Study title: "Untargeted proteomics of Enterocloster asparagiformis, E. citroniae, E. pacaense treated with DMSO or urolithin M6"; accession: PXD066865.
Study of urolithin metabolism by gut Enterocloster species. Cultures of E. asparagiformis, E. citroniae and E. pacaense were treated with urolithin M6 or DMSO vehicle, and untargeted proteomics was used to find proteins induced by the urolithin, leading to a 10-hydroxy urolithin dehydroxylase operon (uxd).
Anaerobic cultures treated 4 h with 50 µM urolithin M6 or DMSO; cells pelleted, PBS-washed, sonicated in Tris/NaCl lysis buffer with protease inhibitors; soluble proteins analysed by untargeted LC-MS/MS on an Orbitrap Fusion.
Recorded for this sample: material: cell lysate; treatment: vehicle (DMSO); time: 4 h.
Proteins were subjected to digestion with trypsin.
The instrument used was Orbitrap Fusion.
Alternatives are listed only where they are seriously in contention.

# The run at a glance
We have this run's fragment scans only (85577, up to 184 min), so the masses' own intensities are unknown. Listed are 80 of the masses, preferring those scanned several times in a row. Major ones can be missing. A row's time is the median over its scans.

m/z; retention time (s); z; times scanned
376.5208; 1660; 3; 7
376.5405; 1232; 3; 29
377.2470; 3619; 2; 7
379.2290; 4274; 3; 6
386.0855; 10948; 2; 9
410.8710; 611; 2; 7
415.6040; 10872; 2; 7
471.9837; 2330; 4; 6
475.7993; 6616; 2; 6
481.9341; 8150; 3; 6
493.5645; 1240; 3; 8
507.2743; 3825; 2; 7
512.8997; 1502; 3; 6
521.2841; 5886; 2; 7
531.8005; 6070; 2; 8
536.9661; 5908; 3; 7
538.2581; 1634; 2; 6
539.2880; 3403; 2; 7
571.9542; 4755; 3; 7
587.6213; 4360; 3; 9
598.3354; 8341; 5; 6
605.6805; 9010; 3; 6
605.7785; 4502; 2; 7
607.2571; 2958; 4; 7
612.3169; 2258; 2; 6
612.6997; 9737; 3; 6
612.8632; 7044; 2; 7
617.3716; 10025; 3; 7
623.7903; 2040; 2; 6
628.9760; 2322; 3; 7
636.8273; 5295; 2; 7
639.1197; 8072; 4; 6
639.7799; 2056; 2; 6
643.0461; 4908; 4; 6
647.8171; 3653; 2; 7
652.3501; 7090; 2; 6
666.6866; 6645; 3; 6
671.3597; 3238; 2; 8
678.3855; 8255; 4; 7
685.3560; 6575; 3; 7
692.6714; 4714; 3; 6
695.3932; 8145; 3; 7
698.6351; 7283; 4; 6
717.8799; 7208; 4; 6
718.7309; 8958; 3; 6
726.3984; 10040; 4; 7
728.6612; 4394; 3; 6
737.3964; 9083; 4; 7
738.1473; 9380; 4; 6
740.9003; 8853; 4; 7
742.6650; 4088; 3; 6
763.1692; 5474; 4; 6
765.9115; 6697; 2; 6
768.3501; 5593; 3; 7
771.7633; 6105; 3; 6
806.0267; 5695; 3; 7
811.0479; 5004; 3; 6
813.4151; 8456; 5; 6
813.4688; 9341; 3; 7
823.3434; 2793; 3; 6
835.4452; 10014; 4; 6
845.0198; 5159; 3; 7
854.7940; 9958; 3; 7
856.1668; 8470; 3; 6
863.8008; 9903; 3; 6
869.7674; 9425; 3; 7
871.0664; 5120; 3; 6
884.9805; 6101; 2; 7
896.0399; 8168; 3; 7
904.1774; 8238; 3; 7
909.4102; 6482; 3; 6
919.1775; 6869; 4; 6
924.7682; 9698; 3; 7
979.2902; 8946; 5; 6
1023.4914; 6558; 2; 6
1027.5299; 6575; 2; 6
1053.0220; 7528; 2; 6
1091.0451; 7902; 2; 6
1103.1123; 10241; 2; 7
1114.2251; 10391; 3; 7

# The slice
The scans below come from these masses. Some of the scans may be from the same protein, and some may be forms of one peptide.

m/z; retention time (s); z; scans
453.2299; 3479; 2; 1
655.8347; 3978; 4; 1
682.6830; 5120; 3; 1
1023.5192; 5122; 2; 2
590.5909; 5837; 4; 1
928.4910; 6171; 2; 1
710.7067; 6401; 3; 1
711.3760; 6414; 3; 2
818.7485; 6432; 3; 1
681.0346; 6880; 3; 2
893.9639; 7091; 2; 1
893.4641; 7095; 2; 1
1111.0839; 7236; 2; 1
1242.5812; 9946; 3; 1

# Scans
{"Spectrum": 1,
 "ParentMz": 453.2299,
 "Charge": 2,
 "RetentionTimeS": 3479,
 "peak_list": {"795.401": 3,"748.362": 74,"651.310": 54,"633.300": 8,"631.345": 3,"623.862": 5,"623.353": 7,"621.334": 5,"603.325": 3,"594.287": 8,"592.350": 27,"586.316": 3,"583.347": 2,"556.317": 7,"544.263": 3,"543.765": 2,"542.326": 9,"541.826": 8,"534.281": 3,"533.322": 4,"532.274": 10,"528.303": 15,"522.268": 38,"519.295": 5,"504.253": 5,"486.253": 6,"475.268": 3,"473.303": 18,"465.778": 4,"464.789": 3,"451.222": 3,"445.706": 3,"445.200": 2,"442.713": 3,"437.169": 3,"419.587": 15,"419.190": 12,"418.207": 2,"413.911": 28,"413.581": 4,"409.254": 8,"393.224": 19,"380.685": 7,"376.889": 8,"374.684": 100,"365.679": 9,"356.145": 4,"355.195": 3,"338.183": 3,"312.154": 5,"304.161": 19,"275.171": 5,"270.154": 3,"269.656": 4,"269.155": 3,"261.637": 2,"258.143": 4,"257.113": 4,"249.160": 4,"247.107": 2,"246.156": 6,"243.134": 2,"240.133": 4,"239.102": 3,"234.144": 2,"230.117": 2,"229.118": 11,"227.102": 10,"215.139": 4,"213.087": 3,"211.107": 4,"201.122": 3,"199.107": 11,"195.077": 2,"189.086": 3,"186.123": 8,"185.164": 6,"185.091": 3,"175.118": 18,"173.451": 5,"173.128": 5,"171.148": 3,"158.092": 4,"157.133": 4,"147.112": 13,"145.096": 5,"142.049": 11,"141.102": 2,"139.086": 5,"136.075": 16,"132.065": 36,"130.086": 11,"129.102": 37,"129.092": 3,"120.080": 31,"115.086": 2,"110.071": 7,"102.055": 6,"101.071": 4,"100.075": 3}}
Best candidate: not identified

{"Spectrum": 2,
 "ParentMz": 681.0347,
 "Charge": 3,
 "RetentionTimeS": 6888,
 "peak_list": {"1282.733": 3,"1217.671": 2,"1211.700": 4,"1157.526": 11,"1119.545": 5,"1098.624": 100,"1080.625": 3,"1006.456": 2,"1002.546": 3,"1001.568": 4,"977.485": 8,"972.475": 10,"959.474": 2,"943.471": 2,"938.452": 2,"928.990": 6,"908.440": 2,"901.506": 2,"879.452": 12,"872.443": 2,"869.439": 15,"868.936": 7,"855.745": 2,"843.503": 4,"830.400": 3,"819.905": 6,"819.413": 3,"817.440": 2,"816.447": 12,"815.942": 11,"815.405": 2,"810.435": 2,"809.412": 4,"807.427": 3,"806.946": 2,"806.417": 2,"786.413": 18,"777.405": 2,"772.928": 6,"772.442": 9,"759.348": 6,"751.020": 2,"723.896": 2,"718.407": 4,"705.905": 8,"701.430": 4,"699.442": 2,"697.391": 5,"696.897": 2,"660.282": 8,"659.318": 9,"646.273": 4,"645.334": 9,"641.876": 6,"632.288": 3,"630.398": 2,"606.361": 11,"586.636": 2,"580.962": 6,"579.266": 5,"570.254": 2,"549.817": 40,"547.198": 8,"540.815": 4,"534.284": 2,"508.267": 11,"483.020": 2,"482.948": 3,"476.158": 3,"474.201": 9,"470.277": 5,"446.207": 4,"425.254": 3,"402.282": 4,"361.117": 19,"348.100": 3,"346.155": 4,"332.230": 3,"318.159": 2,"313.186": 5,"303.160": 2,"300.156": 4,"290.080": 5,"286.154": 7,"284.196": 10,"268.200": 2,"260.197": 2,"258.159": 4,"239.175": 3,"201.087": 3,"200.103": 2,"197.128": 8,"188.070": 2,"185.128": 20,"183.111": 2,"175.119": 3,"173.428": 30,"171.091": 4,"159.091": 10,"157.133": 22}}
Best candidate: AIVWC[+58.0055]QAIPGTAAAIDKVR
Confidence in the match: 0.90
From: DUF3798 domain-containing protein (ABID13_000408, A0AA41K483, Enterocloster citroniae)
Fragment annotation:
  1098.624 y11
  549.817 y11^2+
  157.133 a2
  185.128 b2
  361.117 internal C[+58.0055]QA
  786.413 y15^2+
  879.452 y16^2+
  606.361 y12^2+
  284.196 b3
  159.091 imm(W)
  474.201 internal C[+58.0055]QAI
  705.905 y14^2+
  547.198 internal WC[+58.0055]QA
  286.154 internal VW
  928.990 y17^2+
  641.876 y13^2+
  759.348 b6
  697.391 y14-17^2+
  313.186 internal QAI
  290.080 internal C[+58.0055]Q
  470.277 b4
  402.282 y3
  1211.700 y12
  701.430 y6
  1001.568 y10
  258.159 internal VW-28
  540.815 y11-18^2+
  300.156 internal AID
  843.503 y8
  175.119 y1
  1080.625 y11-18
  476.158 internal WC[+58.0055]Q
  348.100 internal WC[+58.0055]
  696.897 y14-18^2+
  630.398 y5
  586.636 y16^3+
  777.405 y15-18^2+
  200.103 internal QA
  943.471 b8

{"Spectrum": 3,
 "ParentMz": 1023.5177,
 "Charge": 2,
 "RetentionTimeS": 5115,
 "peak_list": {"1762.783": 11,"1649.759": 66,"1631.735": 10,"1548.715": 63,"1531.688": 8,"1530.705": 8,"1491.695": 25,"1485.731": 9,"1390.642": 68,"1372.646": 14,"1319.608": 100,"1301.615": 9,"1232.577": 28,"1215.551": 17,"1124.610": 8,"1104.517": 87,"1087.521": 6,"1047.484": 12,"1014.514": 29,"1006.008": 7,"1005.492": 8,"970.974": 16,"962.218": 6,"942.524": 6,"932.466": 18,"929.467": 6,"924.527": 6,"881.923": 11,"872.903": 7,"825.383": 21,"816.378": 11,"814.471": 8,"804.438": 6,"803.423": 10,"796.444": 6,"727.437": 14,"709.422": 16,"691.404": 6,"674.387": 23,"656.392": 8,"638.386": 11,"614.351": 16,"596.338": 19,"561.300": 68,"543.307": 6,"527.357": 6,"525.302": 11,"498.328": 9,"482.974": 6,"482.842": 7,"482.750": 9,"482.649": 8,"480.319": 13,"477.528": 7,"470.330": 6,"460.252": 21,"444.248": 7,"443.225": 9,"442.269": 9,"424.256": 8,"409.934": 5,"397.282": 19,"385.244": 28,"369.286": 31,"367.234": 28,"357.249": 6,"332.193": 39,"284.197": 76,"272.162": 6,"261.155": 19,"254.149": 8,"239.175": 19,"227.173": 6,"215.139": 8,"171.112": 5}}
Best candidate: IGIITGTASQGDEEITQANK
Confidence in the match: 0.99
From: DUF3798 domain-containing protein (ABID13_000408, A0AA41K483, Enterocloster citroniae)
Fragment annotation:
  1319.608 y12
  1104.517 y10
  284.197 b3
  561.300 y5
  1390.642 y13
  1649.759 y16
  1548.715 y15
  332.193 y3
  369.286 a4
  1014.514 precursor-18^2+
  385.244 internal GIIT
  1232.577 y11
  1491.695 y14
  674.387 y6
  460.252 y4
  825.383 y16^2+
  397.282 b4
  261.155 y2
  932.466 y8
  1215.551 y11-17
  709.422 b8-18
  727.437 b8
  1372.646 b14
  480.319 b5-18
  1047.484 y9
  638.386 b7-18
  881.923 y17^2+
  816.378 y16-18^2+
  803.423 y7
  1631.735 y16-18
  1485.731 b15
  498.328 b5
  443.225 y4-17
  814.471 b9
  1530.705 y15-18
  254.149 internal ITG-18
  1531.688 y15-17
  215.139 internal IT
  656.392 b7
  929.467 y18-18^2+
  942.524 b10
  470.330 a5
  272.162 internal ITG
  171.112 b2

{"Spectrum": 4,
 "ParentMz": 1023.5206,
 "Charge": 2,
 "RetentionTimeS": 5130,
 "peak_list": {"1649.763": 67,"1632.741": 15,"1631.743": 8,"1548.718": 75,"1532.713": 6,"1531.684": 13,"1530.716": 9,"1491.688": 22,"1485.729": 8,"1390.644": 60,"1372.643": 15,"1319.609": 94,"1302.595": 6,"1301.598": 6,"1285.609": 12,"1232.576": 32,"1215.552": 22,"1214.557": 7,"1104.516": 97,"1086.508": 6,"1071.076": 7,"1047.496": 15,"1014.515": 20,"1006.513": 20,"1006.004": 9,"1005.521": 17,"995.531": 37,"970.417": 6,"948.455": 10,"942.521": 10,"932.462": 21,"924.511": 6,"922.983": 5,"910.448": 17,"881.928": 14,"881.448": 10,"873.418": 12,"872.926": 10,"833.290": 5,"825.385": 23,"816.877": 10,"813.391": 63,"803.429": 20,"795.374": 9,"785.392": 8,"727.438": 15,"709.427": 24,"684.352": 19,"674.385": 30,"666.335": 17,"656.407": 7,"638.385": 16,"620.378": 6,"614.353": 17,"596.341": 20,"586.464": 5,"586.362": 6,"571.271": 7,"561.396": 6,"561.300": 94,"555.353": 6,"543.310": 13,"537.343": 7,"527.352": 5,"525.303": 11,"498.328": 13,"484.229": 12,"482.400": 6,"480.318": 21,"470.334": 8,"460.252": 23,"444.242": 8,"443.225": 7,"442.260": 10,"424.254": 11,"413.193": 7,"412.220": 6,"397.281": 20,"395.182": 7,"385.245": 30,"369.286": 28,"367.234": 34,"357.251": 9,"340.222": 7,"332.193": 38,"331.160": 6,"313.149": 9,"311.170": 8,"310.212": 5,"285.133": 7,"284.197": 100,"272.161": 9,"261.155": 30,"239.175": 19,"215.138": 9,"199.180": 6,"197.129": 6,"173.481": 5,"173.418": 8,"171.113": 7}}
The same precursor as scan 3 and at about the same time. The peaks in common include that scan's y11, y12, y13, y14, y15, y16, y16^2+ and y17^2+.
Best candidate: IGIITGTASQGDEEITQANK
Confidence in the match: 0.99
From: DUF3798 domain-containing protein (ABID13_000408, A0AA41K483, Enterocloster citroniae)
Fragment annotation:
  284.197 b3
  1104.516 y10
  1319.609 y12
  561.300 y5
  1548.718 y15
  1649.763 y16
  1390.644 y13
  332.193 y3
  1232.576 y11
  261.155 y2
  674.385 y6
  385.245 internal GIIT
  369.286 a4
  709.427 b8-18
  460.252 y4
  825.385 y16^2+
  1215.552 y11-17
  1491.688 y14
  480.318 b5-18
  932.462 y8
  1014.515 precursor-18^2+
  397.281 b4
  803.429 y7
  638.385 b7-18
  1632.741 y16-17
  1047.496 y9
  727.438 b8
  881.928 y17^2+
  498.328 b5
  1531.684 y15-17
  873.418 y17-17^2+
  816.877 y16-17^2+
  942.521 b10
  872.926 y17-18^2+
  215.138 internal IT
  1530.716 y15-18
  272.161 internal ITG
  1631.743 y16-18
  470.334 a5
  443.225 y4-17
  537.343 b6-18
  171.113 b2
  1214.557 y11-18
  555.353 b6
  1086.508 y10-18
  924.511 b10-18
  1302.595 y12-18 M+1
  1301.598 y12-18
  197.129 internal IT-18
  331.160 internal TGTA
  527.352 a6

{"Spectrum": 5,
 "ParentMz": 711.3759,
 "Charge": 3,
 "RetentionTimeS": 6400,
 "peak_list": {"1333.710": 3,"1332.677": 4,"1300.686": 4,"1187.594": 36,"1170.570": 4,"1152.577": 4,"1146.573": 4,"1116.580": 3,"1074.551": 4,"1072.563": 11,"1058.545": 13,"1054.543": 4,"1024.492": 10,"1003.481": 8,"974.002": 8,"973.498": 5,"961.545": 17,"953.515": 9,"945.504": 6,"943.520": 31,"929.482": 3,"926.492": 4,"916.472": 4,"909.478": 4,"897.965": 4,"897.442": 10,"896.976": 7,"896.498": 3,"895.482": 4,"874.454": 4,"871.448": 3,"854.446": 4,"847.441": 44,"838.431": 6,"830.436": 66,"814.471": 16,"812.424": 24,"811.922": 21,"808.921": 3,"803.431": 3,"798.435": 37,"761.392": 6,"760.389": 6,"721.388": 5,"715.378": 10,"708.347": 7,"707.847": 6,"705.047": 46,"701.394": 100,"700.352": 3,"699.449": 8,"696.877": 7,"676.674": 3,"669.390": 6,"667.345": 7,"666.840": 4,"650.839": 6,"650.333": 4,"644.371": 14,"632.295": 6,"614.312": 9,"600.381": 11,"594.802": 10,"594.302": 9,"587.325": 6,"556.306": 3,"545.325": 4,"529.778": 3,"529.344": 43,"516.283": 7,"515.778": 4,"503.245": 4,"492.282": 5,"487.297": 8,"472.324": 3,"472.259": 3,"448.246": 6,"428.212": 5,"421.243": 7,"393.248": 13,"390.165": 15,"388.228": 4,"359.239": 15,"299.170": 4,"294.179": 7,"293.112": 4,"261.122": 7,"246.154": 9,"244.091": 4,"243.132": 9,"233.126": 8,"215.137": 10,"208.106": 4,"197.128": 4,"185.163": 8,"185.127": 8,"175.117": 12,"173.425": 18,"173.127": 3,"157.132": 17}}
Best candidate: ALNEKLEPYELEGDGLLAR isolated at M+2
Confidence in the match: 0.99
From: Peptide deformylase (def, C0D9B2, [Clostridium] asparagiforme)
Fragment annotation:
  701.394 y7
  830.436 y8
  529.344 y5
  798.435 b7
  1187.594 b10
  943.520 y9
  812.424 y8-18
  157.132 a2
  359.239 y3
  390.165 internal EPY
  644.371 y6
  1058.545 b9
  175.117 y1
  1072.563 y10
  594.802 b10^2+ M+1
  215.137 internal LE-28
  243.132 internal LE
  594.302 b10^2+
  246.154 y2
  233.126 internal PY-28
  974.002 y17^2+ M+1
  185.127 b2
  261.122 internal PY
  667.345 y12^2+ M+1
  448.246 b8^2+
  650.839 b11^2+
  669.390 b6
  428.212 b4
  973.498 y17^2+
  916.472 y16^2+
  666.840 y12^2+
  1332.677 y12
  1170.570 b10-17
  1300.686 b11
  503.245 internal LEPY
  895.482 b8
  293.112 internal YE
  299.170 b3
  244.091 internal NE
  1054.543 y10-18
  926.492 y9-17
  529.778 b9^2+
  472.324 y4
  556.306 b5
  472.259 y9^2+

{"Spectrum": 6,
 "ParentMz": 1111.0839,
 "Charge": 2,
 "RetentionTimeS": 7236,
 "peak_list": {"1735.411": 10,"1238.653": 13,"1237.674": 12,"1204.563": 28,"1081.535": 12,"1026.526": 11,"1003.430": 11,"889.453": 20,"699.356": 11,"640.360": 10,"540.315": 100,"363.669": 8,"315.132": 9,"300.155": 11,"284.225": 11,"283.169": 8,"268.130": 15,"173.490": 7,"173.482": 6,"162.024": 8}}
Best candidate: ADIVLQVDEPGC[+58.0055]GIVIPPQAK isolated at M+1
Confidence in the match: 0.60
From: DUF3798 domain-containing protein (ABID13_000408, A0AA41K483, Enterocloster citroniae), if the peptide is right
Fragment annotation:
  540.315 y5
  1237.674 y12
  300.155 b3
  640.360 b6

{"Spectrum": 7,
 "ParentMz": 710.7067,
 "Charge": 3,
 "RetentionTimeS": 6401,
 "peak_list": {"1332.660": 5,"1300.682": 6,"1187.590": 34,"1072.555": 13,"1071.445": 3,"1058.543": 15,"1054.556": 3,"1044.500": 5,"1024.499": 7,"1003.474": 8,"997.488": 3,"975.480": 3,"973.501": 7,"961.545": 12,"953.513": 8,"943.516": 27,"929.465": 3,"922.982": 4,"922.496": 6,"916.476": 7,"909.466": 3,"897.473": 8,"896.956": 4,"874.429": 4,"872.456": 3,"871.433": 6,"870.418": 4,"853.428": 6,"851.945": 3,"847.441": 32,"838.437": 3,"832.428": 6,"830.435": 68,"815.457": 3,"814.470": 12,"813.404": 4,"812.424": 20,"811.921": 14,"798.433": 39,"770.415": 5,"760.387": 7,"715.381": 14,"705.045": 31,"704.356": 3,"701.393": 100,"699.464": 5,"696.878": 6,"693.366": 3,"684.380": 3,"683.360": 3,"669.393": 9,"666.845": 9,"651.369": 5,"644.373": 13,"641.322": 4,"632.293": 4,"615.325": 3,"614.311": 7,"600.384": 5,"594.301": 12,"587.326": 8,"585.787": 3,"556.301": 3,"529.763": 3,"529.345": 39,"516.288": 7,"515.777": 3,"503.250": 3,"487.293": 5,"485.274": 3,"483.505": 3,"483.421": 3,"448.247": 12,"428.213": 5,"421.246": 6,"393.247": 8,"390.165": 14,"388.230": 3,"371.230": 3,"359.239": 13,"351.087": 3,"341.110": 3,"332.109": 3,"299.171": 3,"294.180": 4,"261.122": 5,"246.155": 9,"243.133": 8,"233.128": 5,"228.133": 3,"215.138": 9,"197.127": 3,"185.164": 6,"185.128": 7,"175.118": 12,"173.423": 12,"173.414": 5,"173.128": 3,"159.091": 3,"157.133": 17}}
Best candidate: ALNEKLEPYELEGDGLLAR
Confidence in the match: 0.99
From: Peptide deformylase (def, C0D9B2, [Clostridium] asparagiforme)
Fragment annotation:
  701.393 y7
  830.435 y8
  529.345 y5
  798.433 b7
  1187.590 b10
  943.516 y9
  812.424 y8-18
  157.133 a2
  1058.543 b9
  390.165 internal EPY
  644.373 y6
  359.239 y3
  1072.555 y10
  594.301 b10^2+
  448.247 b8^2+
  175.118 y1
  215.138 internal LE-28
  669.393 b6
  666.845 y12^2+
  246.155 y2
  243.133 internal LE
  185.128 b2
  973.501 y17^2+
  916.476 y16^2+
  1300.682 b11
  1332.660 y12
  233.128 internal PY-28
  261.122 internal PY
  428.213 b4
  632.293 internal PYELE
  813.404 y8-17
  556.301 b5
  299.171 b3
  1054.556 y10-18
  851.945 y15^2+
  485.274 internal LNEK
  585.787 b10-17^2+
  503.250 internal LEPY
  371.230 internal EKL
  228.133 internal LN

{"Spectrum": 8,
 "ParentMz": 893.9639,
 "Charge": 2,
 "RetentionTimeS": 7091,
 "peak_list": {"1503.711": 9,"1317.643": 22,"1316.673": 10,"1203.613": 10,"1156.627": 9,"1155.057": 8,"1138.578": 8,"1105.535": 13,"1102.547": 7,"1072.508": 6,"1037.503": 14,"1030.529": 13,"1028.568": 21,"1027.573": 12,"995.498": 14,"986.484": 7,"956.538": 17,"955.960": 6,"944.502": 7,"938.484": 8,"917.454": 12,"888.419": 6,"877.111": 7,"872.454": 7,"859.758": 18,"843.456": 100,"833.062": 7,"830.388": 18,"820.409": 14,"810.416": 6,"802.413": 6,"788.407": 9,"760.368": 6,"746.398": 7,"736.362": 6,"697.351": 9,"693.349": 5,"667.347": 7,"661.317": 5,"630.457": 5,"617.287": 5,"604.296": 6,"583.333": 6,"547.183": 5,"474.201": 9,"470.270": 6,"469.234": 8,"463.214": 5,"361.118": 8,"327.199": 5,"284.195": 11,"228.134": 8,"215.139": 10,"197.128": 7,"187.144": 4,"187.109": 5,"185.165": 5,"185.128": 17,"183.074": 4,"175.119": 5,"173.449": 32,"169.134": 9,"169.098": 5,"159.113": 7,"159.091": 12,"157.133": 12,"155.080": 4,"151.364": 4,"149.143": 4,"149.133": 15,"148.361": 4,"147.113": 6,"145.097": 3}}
Best candidate: AIVWC[+58.0055]QAIPGTAAAIDK isolated at M+1
Confidence in the match: 0.80
Close rivals: AIVWC[+58.0055]Q[+0.9840]AIPGTAAAIDK [0.10]
From: DUF3798 domain-containing protein (ABID13_000408, A0AA41K483, Enterocloster citroniae)
Fragment annotation (best match):
  843.456 y9
  1028.568 y11 M+1
  830.388 b7
  956.538 y10
  185.128 b2
  157.133 a2
  159.091 imm(W)
  1027.573 y11
  284.195 b3
  474.201 internal C[+58.0055]QAI
  361.118 internal C[+58.0055]QA
  746.398 y8
  147.113 y1
  470.270 b4
  327.199 internal AAAI

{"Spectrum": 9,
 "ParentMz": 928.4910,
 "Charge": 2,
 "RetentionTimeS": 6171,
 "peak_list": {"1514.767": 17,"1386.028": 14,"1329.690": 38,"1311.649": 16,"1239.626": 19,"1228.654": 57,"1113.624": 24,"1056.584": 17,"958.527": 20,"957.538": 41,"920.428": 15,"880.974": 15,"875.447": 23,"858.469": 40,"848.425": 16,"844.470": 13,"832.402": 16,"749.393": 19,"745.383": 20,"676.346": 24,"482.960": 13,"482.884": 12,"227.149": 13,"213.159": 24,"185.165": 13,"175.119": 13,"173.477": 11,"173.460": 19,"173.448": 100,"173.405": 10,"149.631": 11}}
Best candidate: VLEGQTN[Deamidated]GVVLDDQVLR
Confidence in the match: 0.99
From: DUF3798 domain-containing protein (ABID13_000408, A0AA41K483, Enterocloster citroniae)
Fragment annotation:
  1228.654 y11
  957.538 y8
  858.469 y7
  1329.690 y12
  213.159 b2
  1113.624 y10
  745.383 y6
  749.393 y14-17^2+
  1514.767 y14
  175.119 y1
  185.165 a2

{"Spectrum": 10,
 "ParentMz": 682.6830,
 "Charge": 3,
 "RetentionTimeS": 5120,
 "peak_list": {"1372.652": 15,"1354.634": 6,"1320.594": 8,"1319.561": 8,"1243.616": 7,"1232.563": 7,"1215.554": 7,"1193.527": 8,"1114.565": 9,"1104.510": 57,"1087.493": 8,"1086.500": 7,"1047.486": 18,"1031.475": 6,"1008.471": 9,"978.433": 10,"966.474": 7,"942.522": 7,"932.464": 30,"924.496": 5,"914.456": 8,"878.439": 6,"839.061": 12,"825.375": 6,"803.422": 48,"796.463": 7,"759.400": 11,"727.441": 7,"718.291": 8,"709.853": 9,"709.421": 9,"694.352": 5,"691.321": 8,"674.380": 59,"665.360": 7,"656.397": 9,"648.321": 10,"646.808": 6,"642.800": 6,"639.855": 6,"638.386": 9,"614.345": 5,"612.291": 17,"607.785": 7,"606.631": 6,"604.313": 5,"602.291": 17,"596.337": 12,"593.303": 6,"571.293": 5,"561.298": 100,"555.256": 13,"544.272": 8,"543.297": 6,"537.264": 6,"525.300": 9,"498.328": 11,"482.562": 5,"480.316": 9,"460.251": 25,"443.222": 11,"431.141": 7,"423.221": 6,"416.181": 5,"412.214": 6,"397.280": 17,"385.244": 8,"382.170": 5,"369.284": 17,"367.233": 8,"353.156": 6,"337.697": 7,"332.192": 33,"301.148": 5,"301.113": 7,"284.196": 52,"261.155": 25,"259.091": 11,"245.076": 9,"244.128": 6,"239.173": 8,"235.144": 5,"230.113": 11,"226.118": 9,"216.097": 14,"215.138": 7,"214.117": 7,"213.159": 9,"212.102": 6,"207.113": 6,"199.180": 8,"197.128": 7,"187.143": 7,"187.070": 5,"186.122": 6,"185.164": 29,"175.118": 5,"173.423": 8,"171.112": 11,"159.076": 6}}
The same neutral mass as scan 4, in a different charge state and at about the same time. Shared peaks include scan 4's y5, y6, y7, y8, y9, y10, y11 and y16^2+.
Best candidate: IGIITGTASQGDEEITQANK
Confidence in the match: 0.99
From: DUF3798 domain-containing protein (ABID13_000408, A0AA41K483, Enterocloster citroniae)
Fragment annotation:
  561.298 y5
  674.380 y6
  1104.510 y10
  284.196 b3
  803.422 y7
  332.192 y3
  932.464 y8
  261.155 y2
  460.251 y4
  1047.486 y9
  397.280 b4
  369.284 a4
  1372.652 b14
  216.097 internal SQ
  230.113 internal TQ
  498.328 b5
  259.091 internal EE
  443.222 y4-17
  171.112 b2
  1114.565 b12
  480.316 b5-18
  656.397 b7
  709.421 b8-18
  638.386 b7-18
  245.076 internal DE
  914.456 y8-18
  1087.493 y10-17
  385.244 internal GIIT
  544.272 y5-17
  1232.563 y11
  1086.500 y10-18
  727.441 b8
  1215.554 y11-17
  215.138 internal IT
  301.113 internal QGD
  197.128 internal IT-18
  1243.616 b13
  607.785 y11-18^2+
  431.141 internal GDEE
  796.463 b9-18
  942.522 b10
  187.143 internal IT-28
  337.697 y6^2+
  1354.634 b14-18
  244.128 y2-17
  212.102 internal TQ-18
  825.375 y16^2+
  159.076 internal TG
  301.148 internal TQA

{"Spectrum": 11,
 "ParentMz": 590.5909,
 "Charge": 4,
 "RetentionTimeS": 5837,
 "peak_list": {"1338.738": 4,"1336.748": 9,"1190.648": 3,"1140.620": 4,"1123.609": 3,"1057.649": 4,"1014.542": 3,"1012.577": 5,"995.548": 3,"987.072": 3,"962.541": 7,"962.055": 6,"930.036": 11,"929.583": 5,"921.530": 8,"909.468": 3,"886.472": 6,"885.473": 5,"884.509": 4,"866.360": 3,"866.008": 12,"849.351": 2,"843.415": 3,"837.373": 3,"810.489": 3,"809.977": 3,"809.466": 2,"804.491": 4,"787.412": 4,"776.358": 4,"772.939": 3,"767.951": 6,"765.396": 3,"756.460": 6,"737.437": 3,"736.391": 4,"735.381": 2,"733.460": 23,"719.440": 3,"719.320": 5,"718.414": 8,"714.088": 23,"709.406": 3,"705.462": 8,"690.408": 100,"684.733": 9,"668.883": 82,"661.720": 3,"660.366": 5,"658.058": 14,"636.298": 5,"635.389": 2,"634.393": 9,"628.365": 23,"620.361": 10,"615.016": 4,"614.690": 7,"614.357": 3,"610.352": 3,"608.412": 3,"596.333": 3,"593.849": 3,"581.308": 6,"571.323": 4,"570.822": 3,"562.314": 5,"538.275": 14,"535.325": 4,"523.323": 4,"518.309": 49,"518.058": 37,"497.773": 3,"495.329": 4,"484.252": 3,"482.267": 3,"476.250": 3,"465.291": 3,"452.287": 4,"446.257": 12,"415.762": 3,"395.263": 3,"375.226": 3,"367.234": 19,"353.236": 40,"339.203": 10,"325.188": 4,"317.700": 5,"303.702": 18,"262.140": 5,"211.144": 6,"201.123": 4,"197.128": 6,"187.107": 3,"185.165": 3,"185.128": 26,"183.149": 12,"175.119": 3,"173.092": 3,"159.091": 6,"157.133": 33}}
Best candidate: unknown

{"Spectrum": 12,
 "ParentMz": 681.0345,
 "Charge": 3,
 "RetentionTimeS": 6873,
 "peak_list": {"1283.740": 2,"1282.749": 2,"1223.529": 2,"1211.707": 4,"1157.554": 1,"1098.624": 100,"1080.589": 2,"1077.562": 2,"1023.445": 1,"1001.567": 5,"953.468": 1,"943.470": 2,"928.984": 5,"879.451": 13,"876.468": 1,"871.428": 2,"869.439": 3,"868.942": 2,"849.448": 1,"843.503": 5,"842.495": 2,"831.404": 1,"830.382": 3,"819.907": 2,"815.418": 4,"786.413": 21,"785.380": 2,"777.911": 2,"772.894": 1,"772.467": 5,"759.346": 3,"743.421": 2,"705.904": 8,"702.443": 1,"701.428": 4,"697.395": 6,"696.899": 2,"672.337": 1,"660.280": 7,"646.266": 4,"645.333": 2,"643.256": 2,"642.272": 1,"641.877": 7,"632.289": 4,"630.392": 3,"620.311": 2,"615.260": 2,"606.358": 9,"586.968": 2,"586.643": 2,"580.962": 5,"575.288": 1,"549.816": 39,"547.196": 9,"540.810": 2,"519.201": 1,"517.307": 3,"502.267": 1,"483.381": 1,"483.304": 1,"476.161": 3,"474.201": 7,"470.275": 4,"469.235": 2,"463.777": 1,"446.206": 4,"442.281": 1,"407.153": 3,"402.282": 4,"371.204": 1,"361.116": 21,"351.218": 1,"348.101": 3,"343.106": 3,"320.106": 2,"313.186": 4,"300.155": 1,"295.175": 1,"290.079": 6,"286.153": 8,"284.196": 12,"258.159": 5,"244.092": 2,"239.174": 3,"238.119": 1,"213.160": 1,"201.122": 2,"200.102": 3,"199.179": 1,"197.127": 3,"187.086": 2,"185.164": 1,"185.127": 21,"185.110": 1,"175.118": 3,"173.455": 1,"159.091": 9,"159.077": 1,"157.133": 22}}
Same precursor as scan 2 and at about the same time. Recurring here: that scan's y11^2+, y12, y12^2+, y13^2+, y14^2+, y15^2+, y16^2+ and y17^2+.
Best candidate: AIVWC[+58.0055]QAIPGTAAAIDKVR
Confidence in the match: 0.90
From: DUF3798 domain-containing protein (ABID13_000408, A0AA41K483, Enterocloster citroniae)
Fragment annotation:
  1098.624 y11
  549.816 y11^2+
  157.133 a2
  361.116 internal C[+58.0055]QA
  185.127 b2
  786.413 y15^2+
  879.451 y16^2+
  284.196 b3
  547.196 internal WC[+58.0055]QA
  159.091 imm(W)
  606.358 y12^2+
  705.904 y14^2+
  286.153 internal VW
  641.877 y13^2+
  474.201 internal C[+58.0055]QAI
  697.395 y14-17^2+
  290.079 internal C[+58.0055]Q
  843.503 y8
  772.467 y7
  258.159 internal VW-28
  928.984 y17^2+
  1001.567 y10
  313.186 internal QAI
  1211.707 y12
  701.428 y6
  402.282 y3
  470.275 b4
  476.161 internal WC[+58.0055]Q
  630.392 y5
  759.346 b6
  348.101 internal WC[+58.0055]
  517.307 y4
  175.118 y1
  830.382 b7
  200.102 internal QA
  696.899 y14-18^2+
  540.810 y11-18^2+
  1282.749 y13
  943.470 b8
  320.106 internal WC[+58.0055]-28
  300.155 internal AID
  213.160 internal IV
  185.164 internal IV-28
  442.281 a4
  159.077 internal GT
  463.777 y9-18^2+
  351.218 y6^2+

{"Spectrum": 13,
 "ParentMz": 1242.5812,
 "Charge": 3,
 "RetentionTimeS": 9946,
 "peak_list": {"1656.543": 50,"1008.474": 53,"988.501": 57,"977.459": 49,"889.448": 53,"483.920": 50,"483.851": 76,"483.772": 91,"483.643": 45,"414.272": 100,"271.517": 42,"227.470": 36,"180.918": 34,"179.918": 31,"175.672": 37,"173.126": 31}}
Best candidate: YGDMIVTSTYPDNFSTETETVISNAVAMASDPAVK isolated at M+1
Confidence in the match: 0.60
From: DUF3798 domain-containing protein (ABID13_000408, A0AA41K483, Enterocloster citroniae), if the peptide is right
Fragment annotation:
  414.272 y4
  988.501 y10
  889.448 y9

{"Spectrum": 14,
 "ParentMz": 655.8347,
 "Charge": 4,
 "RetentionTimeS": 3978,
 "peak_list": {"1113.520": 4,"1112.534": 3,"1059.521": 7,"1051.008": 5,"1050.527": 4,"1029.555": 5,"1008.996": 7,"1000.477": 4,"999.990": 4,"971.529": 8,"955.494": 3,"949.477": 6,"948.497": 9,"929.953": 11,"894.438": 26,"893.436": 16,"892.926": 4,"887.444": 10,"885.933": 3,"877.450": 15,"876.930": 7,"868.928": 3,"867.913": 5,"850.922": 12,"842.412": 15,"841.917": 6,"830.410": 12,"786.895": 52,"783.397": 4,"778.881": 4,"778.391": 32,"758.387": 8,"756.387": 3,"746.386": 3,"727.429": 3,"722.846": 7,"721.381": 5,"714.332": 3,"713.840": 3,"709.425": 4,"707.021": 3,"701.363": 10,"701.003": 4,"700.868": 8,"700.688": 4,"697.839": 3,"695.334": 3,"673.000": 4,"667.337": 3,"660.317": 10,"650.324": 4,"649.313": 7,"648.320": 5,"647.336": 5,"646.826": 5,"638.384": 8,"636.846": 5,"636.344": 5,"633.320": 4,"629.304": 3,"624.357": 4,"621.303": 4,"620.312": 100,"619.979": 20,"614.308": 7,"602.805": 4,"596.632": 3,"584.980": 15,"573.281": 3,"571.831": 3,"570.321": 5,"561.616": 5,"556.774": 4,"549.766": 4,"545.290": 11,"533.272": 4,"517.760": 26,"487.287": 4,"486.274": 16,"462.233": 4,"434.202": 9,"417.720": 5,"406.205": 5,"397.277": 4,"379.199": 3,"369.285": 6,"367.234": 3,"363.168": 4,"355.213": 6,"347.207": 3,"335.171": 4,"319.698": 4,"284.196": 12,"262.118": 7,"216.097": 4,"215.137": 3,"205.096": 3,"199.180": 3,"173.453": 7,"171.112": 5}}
Best candidate: IGIITGTASQGDEEITQANKM[Oxidation]KEK[Acetyl]
Confidence in the match: 0.20
Close rivals: IGIITGTASQGDEEITQANKM[Oxidation]K[Acetyl]EK [0.05]; IGIITGTASQGDEEITQANK[Acetyl]M[Oxidation]KEK [0.05]
From: DUF3798 domain-containing protein (ABID13_000408, A0AA41K483, Enterocloster citroniae), if the peptide is right
Fragment annotation (best match):
  517.760 y8^2+
  284.196 b3
  638.384 b7-18
  369.285 a4
  171.112 b2
  721.381 y5
  397.277 b4
  709.425 b8-18
  379.199 y9^3+
  1112.534 y20^2+
  727.429 b8

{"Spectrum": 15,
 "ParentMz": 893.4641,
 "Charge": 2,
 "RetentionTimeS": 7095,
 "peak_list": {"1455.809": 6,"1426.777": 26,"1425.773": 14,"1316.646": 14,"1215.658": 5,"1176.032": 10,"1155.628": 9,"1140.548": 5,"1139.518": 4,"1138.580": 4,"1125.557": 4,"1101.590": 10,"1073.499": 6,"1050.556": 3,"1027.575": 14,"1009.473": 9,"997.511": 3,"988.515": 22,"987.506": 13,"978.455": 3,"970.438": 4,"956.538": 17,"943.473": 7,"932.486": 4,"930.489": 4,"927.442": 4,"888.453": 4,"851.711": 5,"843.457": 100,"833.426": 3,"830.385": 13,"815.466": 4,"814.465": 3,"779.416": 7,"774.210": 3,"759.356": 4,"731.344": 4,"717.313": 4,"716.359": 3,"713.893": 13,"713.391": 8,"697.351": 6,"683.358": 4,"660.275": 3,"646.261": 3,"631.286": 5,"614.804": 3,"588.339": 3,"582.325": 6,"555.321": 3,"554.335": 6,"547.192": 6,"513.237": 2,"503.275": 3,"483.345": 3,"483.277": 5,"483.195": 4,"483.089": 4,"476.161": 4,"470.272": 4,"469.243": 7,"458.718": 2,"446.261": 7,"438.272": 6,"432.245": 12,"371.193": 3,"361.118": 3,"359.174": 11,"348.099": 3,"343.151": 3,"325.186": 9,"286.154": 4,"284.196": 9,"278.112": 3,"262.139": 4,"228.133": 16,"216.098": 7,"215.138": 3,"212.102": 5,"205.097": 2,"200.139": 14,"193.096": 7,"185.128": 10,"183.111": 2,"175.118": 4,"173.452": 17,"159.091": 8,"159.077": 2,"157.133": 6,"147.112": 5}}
Compared with scan 12, the neutral mass is about 255.17 Da lighter. The peaks in common include scan 12's b2, b3, b4, b6, b7 and b8. Shifted by that mass: that scan's y3 to 147.112 (y1 here), y4 to 262.139 (y2 here), y6 to 446.261 (y4 here), y8 to 588.339 (y6 here), y11 to 843.457 (y9 here).
Best candidate: AIVWC[+58.0055]QAIPGTAAAIDK
Confidence in the match: 0.90
From: DUF3798 domain-containing protein (ABID13_000408, A0AA41K483, Enterocloster citroniae)
Fragment annotation:
  843.457 y9
  956.538 y10
  1316.646 y13
  1027.575 y11
  830.385 b7
  185.128 b2
  1155.628 y12
  284.196 b3
  159.091 imm(W)
  943.473 b8
  469.243 internal PGTAAA
  446.261 y4
  547.192 internal WC[+58.0055]QA
  157.133 a2
  631.286 b5
  147.112 y1
  470.272 b4
  262.139 y2
  759.356 b6
  476.161 internal WC[+58.0055]Q
  361.118 internal C[+58.0055]QA
  588.339 y6
  371.193 internal AAID

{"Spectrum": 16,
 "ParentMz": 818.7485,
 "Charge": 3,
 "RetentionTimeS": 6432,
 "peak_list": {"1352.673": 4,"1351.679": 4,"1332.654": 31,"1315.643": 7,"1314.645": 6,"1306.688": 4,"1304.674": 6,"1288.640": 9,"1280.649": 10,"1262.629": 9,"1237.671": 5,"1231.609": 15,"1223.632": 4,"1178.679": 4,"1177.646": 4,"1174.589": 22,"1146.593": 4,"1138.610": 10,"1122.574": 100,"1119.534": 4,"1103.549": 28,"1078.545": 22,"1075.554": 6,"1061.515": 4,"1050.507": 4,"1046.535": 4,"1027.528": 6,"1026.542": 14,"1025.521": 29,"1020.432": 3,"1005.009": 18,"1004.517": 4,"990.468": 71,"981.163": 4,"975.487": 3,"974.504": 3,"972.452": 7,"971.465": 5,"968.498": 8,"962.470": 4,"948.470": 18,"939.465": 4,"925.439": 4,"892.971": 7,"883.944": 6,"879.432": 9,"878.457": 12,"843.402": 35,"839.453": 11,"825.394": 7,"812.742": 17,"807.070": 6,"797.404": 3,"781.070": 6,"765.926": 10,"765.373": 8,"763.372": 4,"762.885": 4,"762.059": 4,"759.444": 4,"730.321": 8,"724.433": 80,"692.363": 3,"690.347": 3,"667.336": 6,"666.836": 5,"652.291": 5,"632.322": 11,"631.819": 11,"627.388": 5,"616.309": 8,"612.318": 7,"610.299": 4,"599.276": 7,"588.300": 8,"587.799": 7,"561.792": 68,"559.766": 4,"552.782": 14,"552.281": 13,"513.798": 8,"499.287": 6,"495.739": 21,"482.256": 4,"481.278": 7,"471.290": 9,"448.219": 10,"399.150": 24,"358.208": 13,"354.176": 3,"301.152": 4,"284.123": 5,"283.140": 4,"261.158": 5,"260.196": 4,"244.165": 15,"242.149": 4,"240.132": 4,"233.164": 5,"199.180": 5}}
Best candidate: ETRPDMIFIAGTPGEDPGVINPK
Confidence in the match: 0.99
From: DUF3798 domain-containing protein (ABID13_000408, A0AA41K483, Enterocloster citroniae)
Fragment annotation:
  1122.574 y11
  724.433 y7
  990.468 b8
  561.792 y11^2+
  843.402 b7
  1332.654 b12
  1025.521 y10
  1103.549 b9
  399.150 internal PGED
  1174.589 b10
  495.739 b8^2+
  812.742 precursor-18^3+
  244.165 y2
  1231.609 b11
  552.782 y11-18^2+
  552.281 b9^2+
  358.208 y3
  632.322 y13-18^2+ M+1
  839.453 y8
  631.819 y13-18^2+
  1280.649 y13
  471.290 y4
  1262.629 y13-18
  616.309 b11^2+
  968.498 y9
  730.321 b6
  588.300 b10^2+ M+1
  1315.643 b12-17
  612.318 y12^2+
  481.278 internal PGVIN
  587.799 b10^2+
  972.452 b8-18
  599.276 b5
  825.394 b7-18
  1314.645 b12-18
  667.336 y14-18^2+
  1075.554 a9
  666.836 b12^2+
  284.123 internal PGE
  233.164 internal IF-28
  261.158 internal IF
  627.388 y6
  1352.673 y14 M+1
  962.470 a8
  242.149 internal IAG
  1223.632 y12
  1146.593 a10
  1351.679 y14
Probable co-eluting peptide: AAEKVLFPTFLSEGK (2+, m/z 818.95): b5 499.287, y8 878.457, y10 1138.610, y11 1237.671

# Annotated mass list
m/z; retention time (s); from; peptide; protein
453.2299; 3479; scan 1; unknown; -
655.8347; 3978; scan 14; IGIITGTASQGDEEITQANKM[Oxidation]KEK[Acetyl] (only a guess); DUF3798 domain-containing protein (A0AA41K483), if the peptide is right
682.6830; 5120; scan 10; IGIITGTASQGDEEITQANK; DUF3798 domain-containing protein (A0AA41K483)
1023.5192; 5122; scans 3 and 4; IGIITGTASQGDEEITQANK; DUF3798 domain-containing protein (A0AA41K483)
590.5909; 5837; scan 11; unknown; -
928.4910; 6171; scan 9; VLEGQTN[Deamidated]GVVLDDQVLR; DUF3798 domain-containing protein (A0AA41K483)
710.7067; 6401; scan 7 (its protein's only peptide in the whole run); ALNEKLEPYELEGDGLLAR; def (rests on one peptide)
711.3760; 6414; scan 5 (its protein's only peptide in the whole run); ALNEKLEPYELEGDGLLAR isolated at M+2; def (rests on one peptide)
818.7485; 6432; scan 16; ETRPDMIFIAGTPGEDPGVINPK; DUF3798 domain-containing protein (A0AA41K483)
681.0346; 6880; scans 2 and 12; AIVWC[+58.0055]QAIPGTAAAIDKVR; DUF3798 domain-containing protein (A0AA41K483)
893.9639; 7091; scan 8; AIVWC[+58.0055]QAIPGTAAAIDK isolated at M+1 (uncertain); DUF3798 domain-containing protein (A0AA41K483)
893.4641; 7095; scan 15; AIVWC[+58.0055]QAIPGTAAAIDK; DUF3798 domain-containing protein (A0AA41K483)
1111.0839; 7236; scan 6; ADIVLQVDEPGC[+58.0055]GIVIPPQAK isolated at M+1 (uncertain); DUF3798 domain-containing protein (A0AA41K483), if the peptide is right
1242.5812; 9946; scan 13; YGDMIVTSTYPDNFSTETETVISNAVAMASDPAVK isolated at M+1 (uncertain); DUF3798 domain-containing protein (A0AA41K483), if the peptide is right

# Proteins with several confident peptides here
- Scans 2, 3, 4, 8, 9, 10, 12, 15 and 16: 5 peptides of DUF3798 domain-containing protein (ABID13_000408, A0AA41K483, Enterocloster citroniae). These scans cover residues 65-84, 124-165 and 354-370 of its 409 residues. Scans 6, 13 and 14 may belong here too.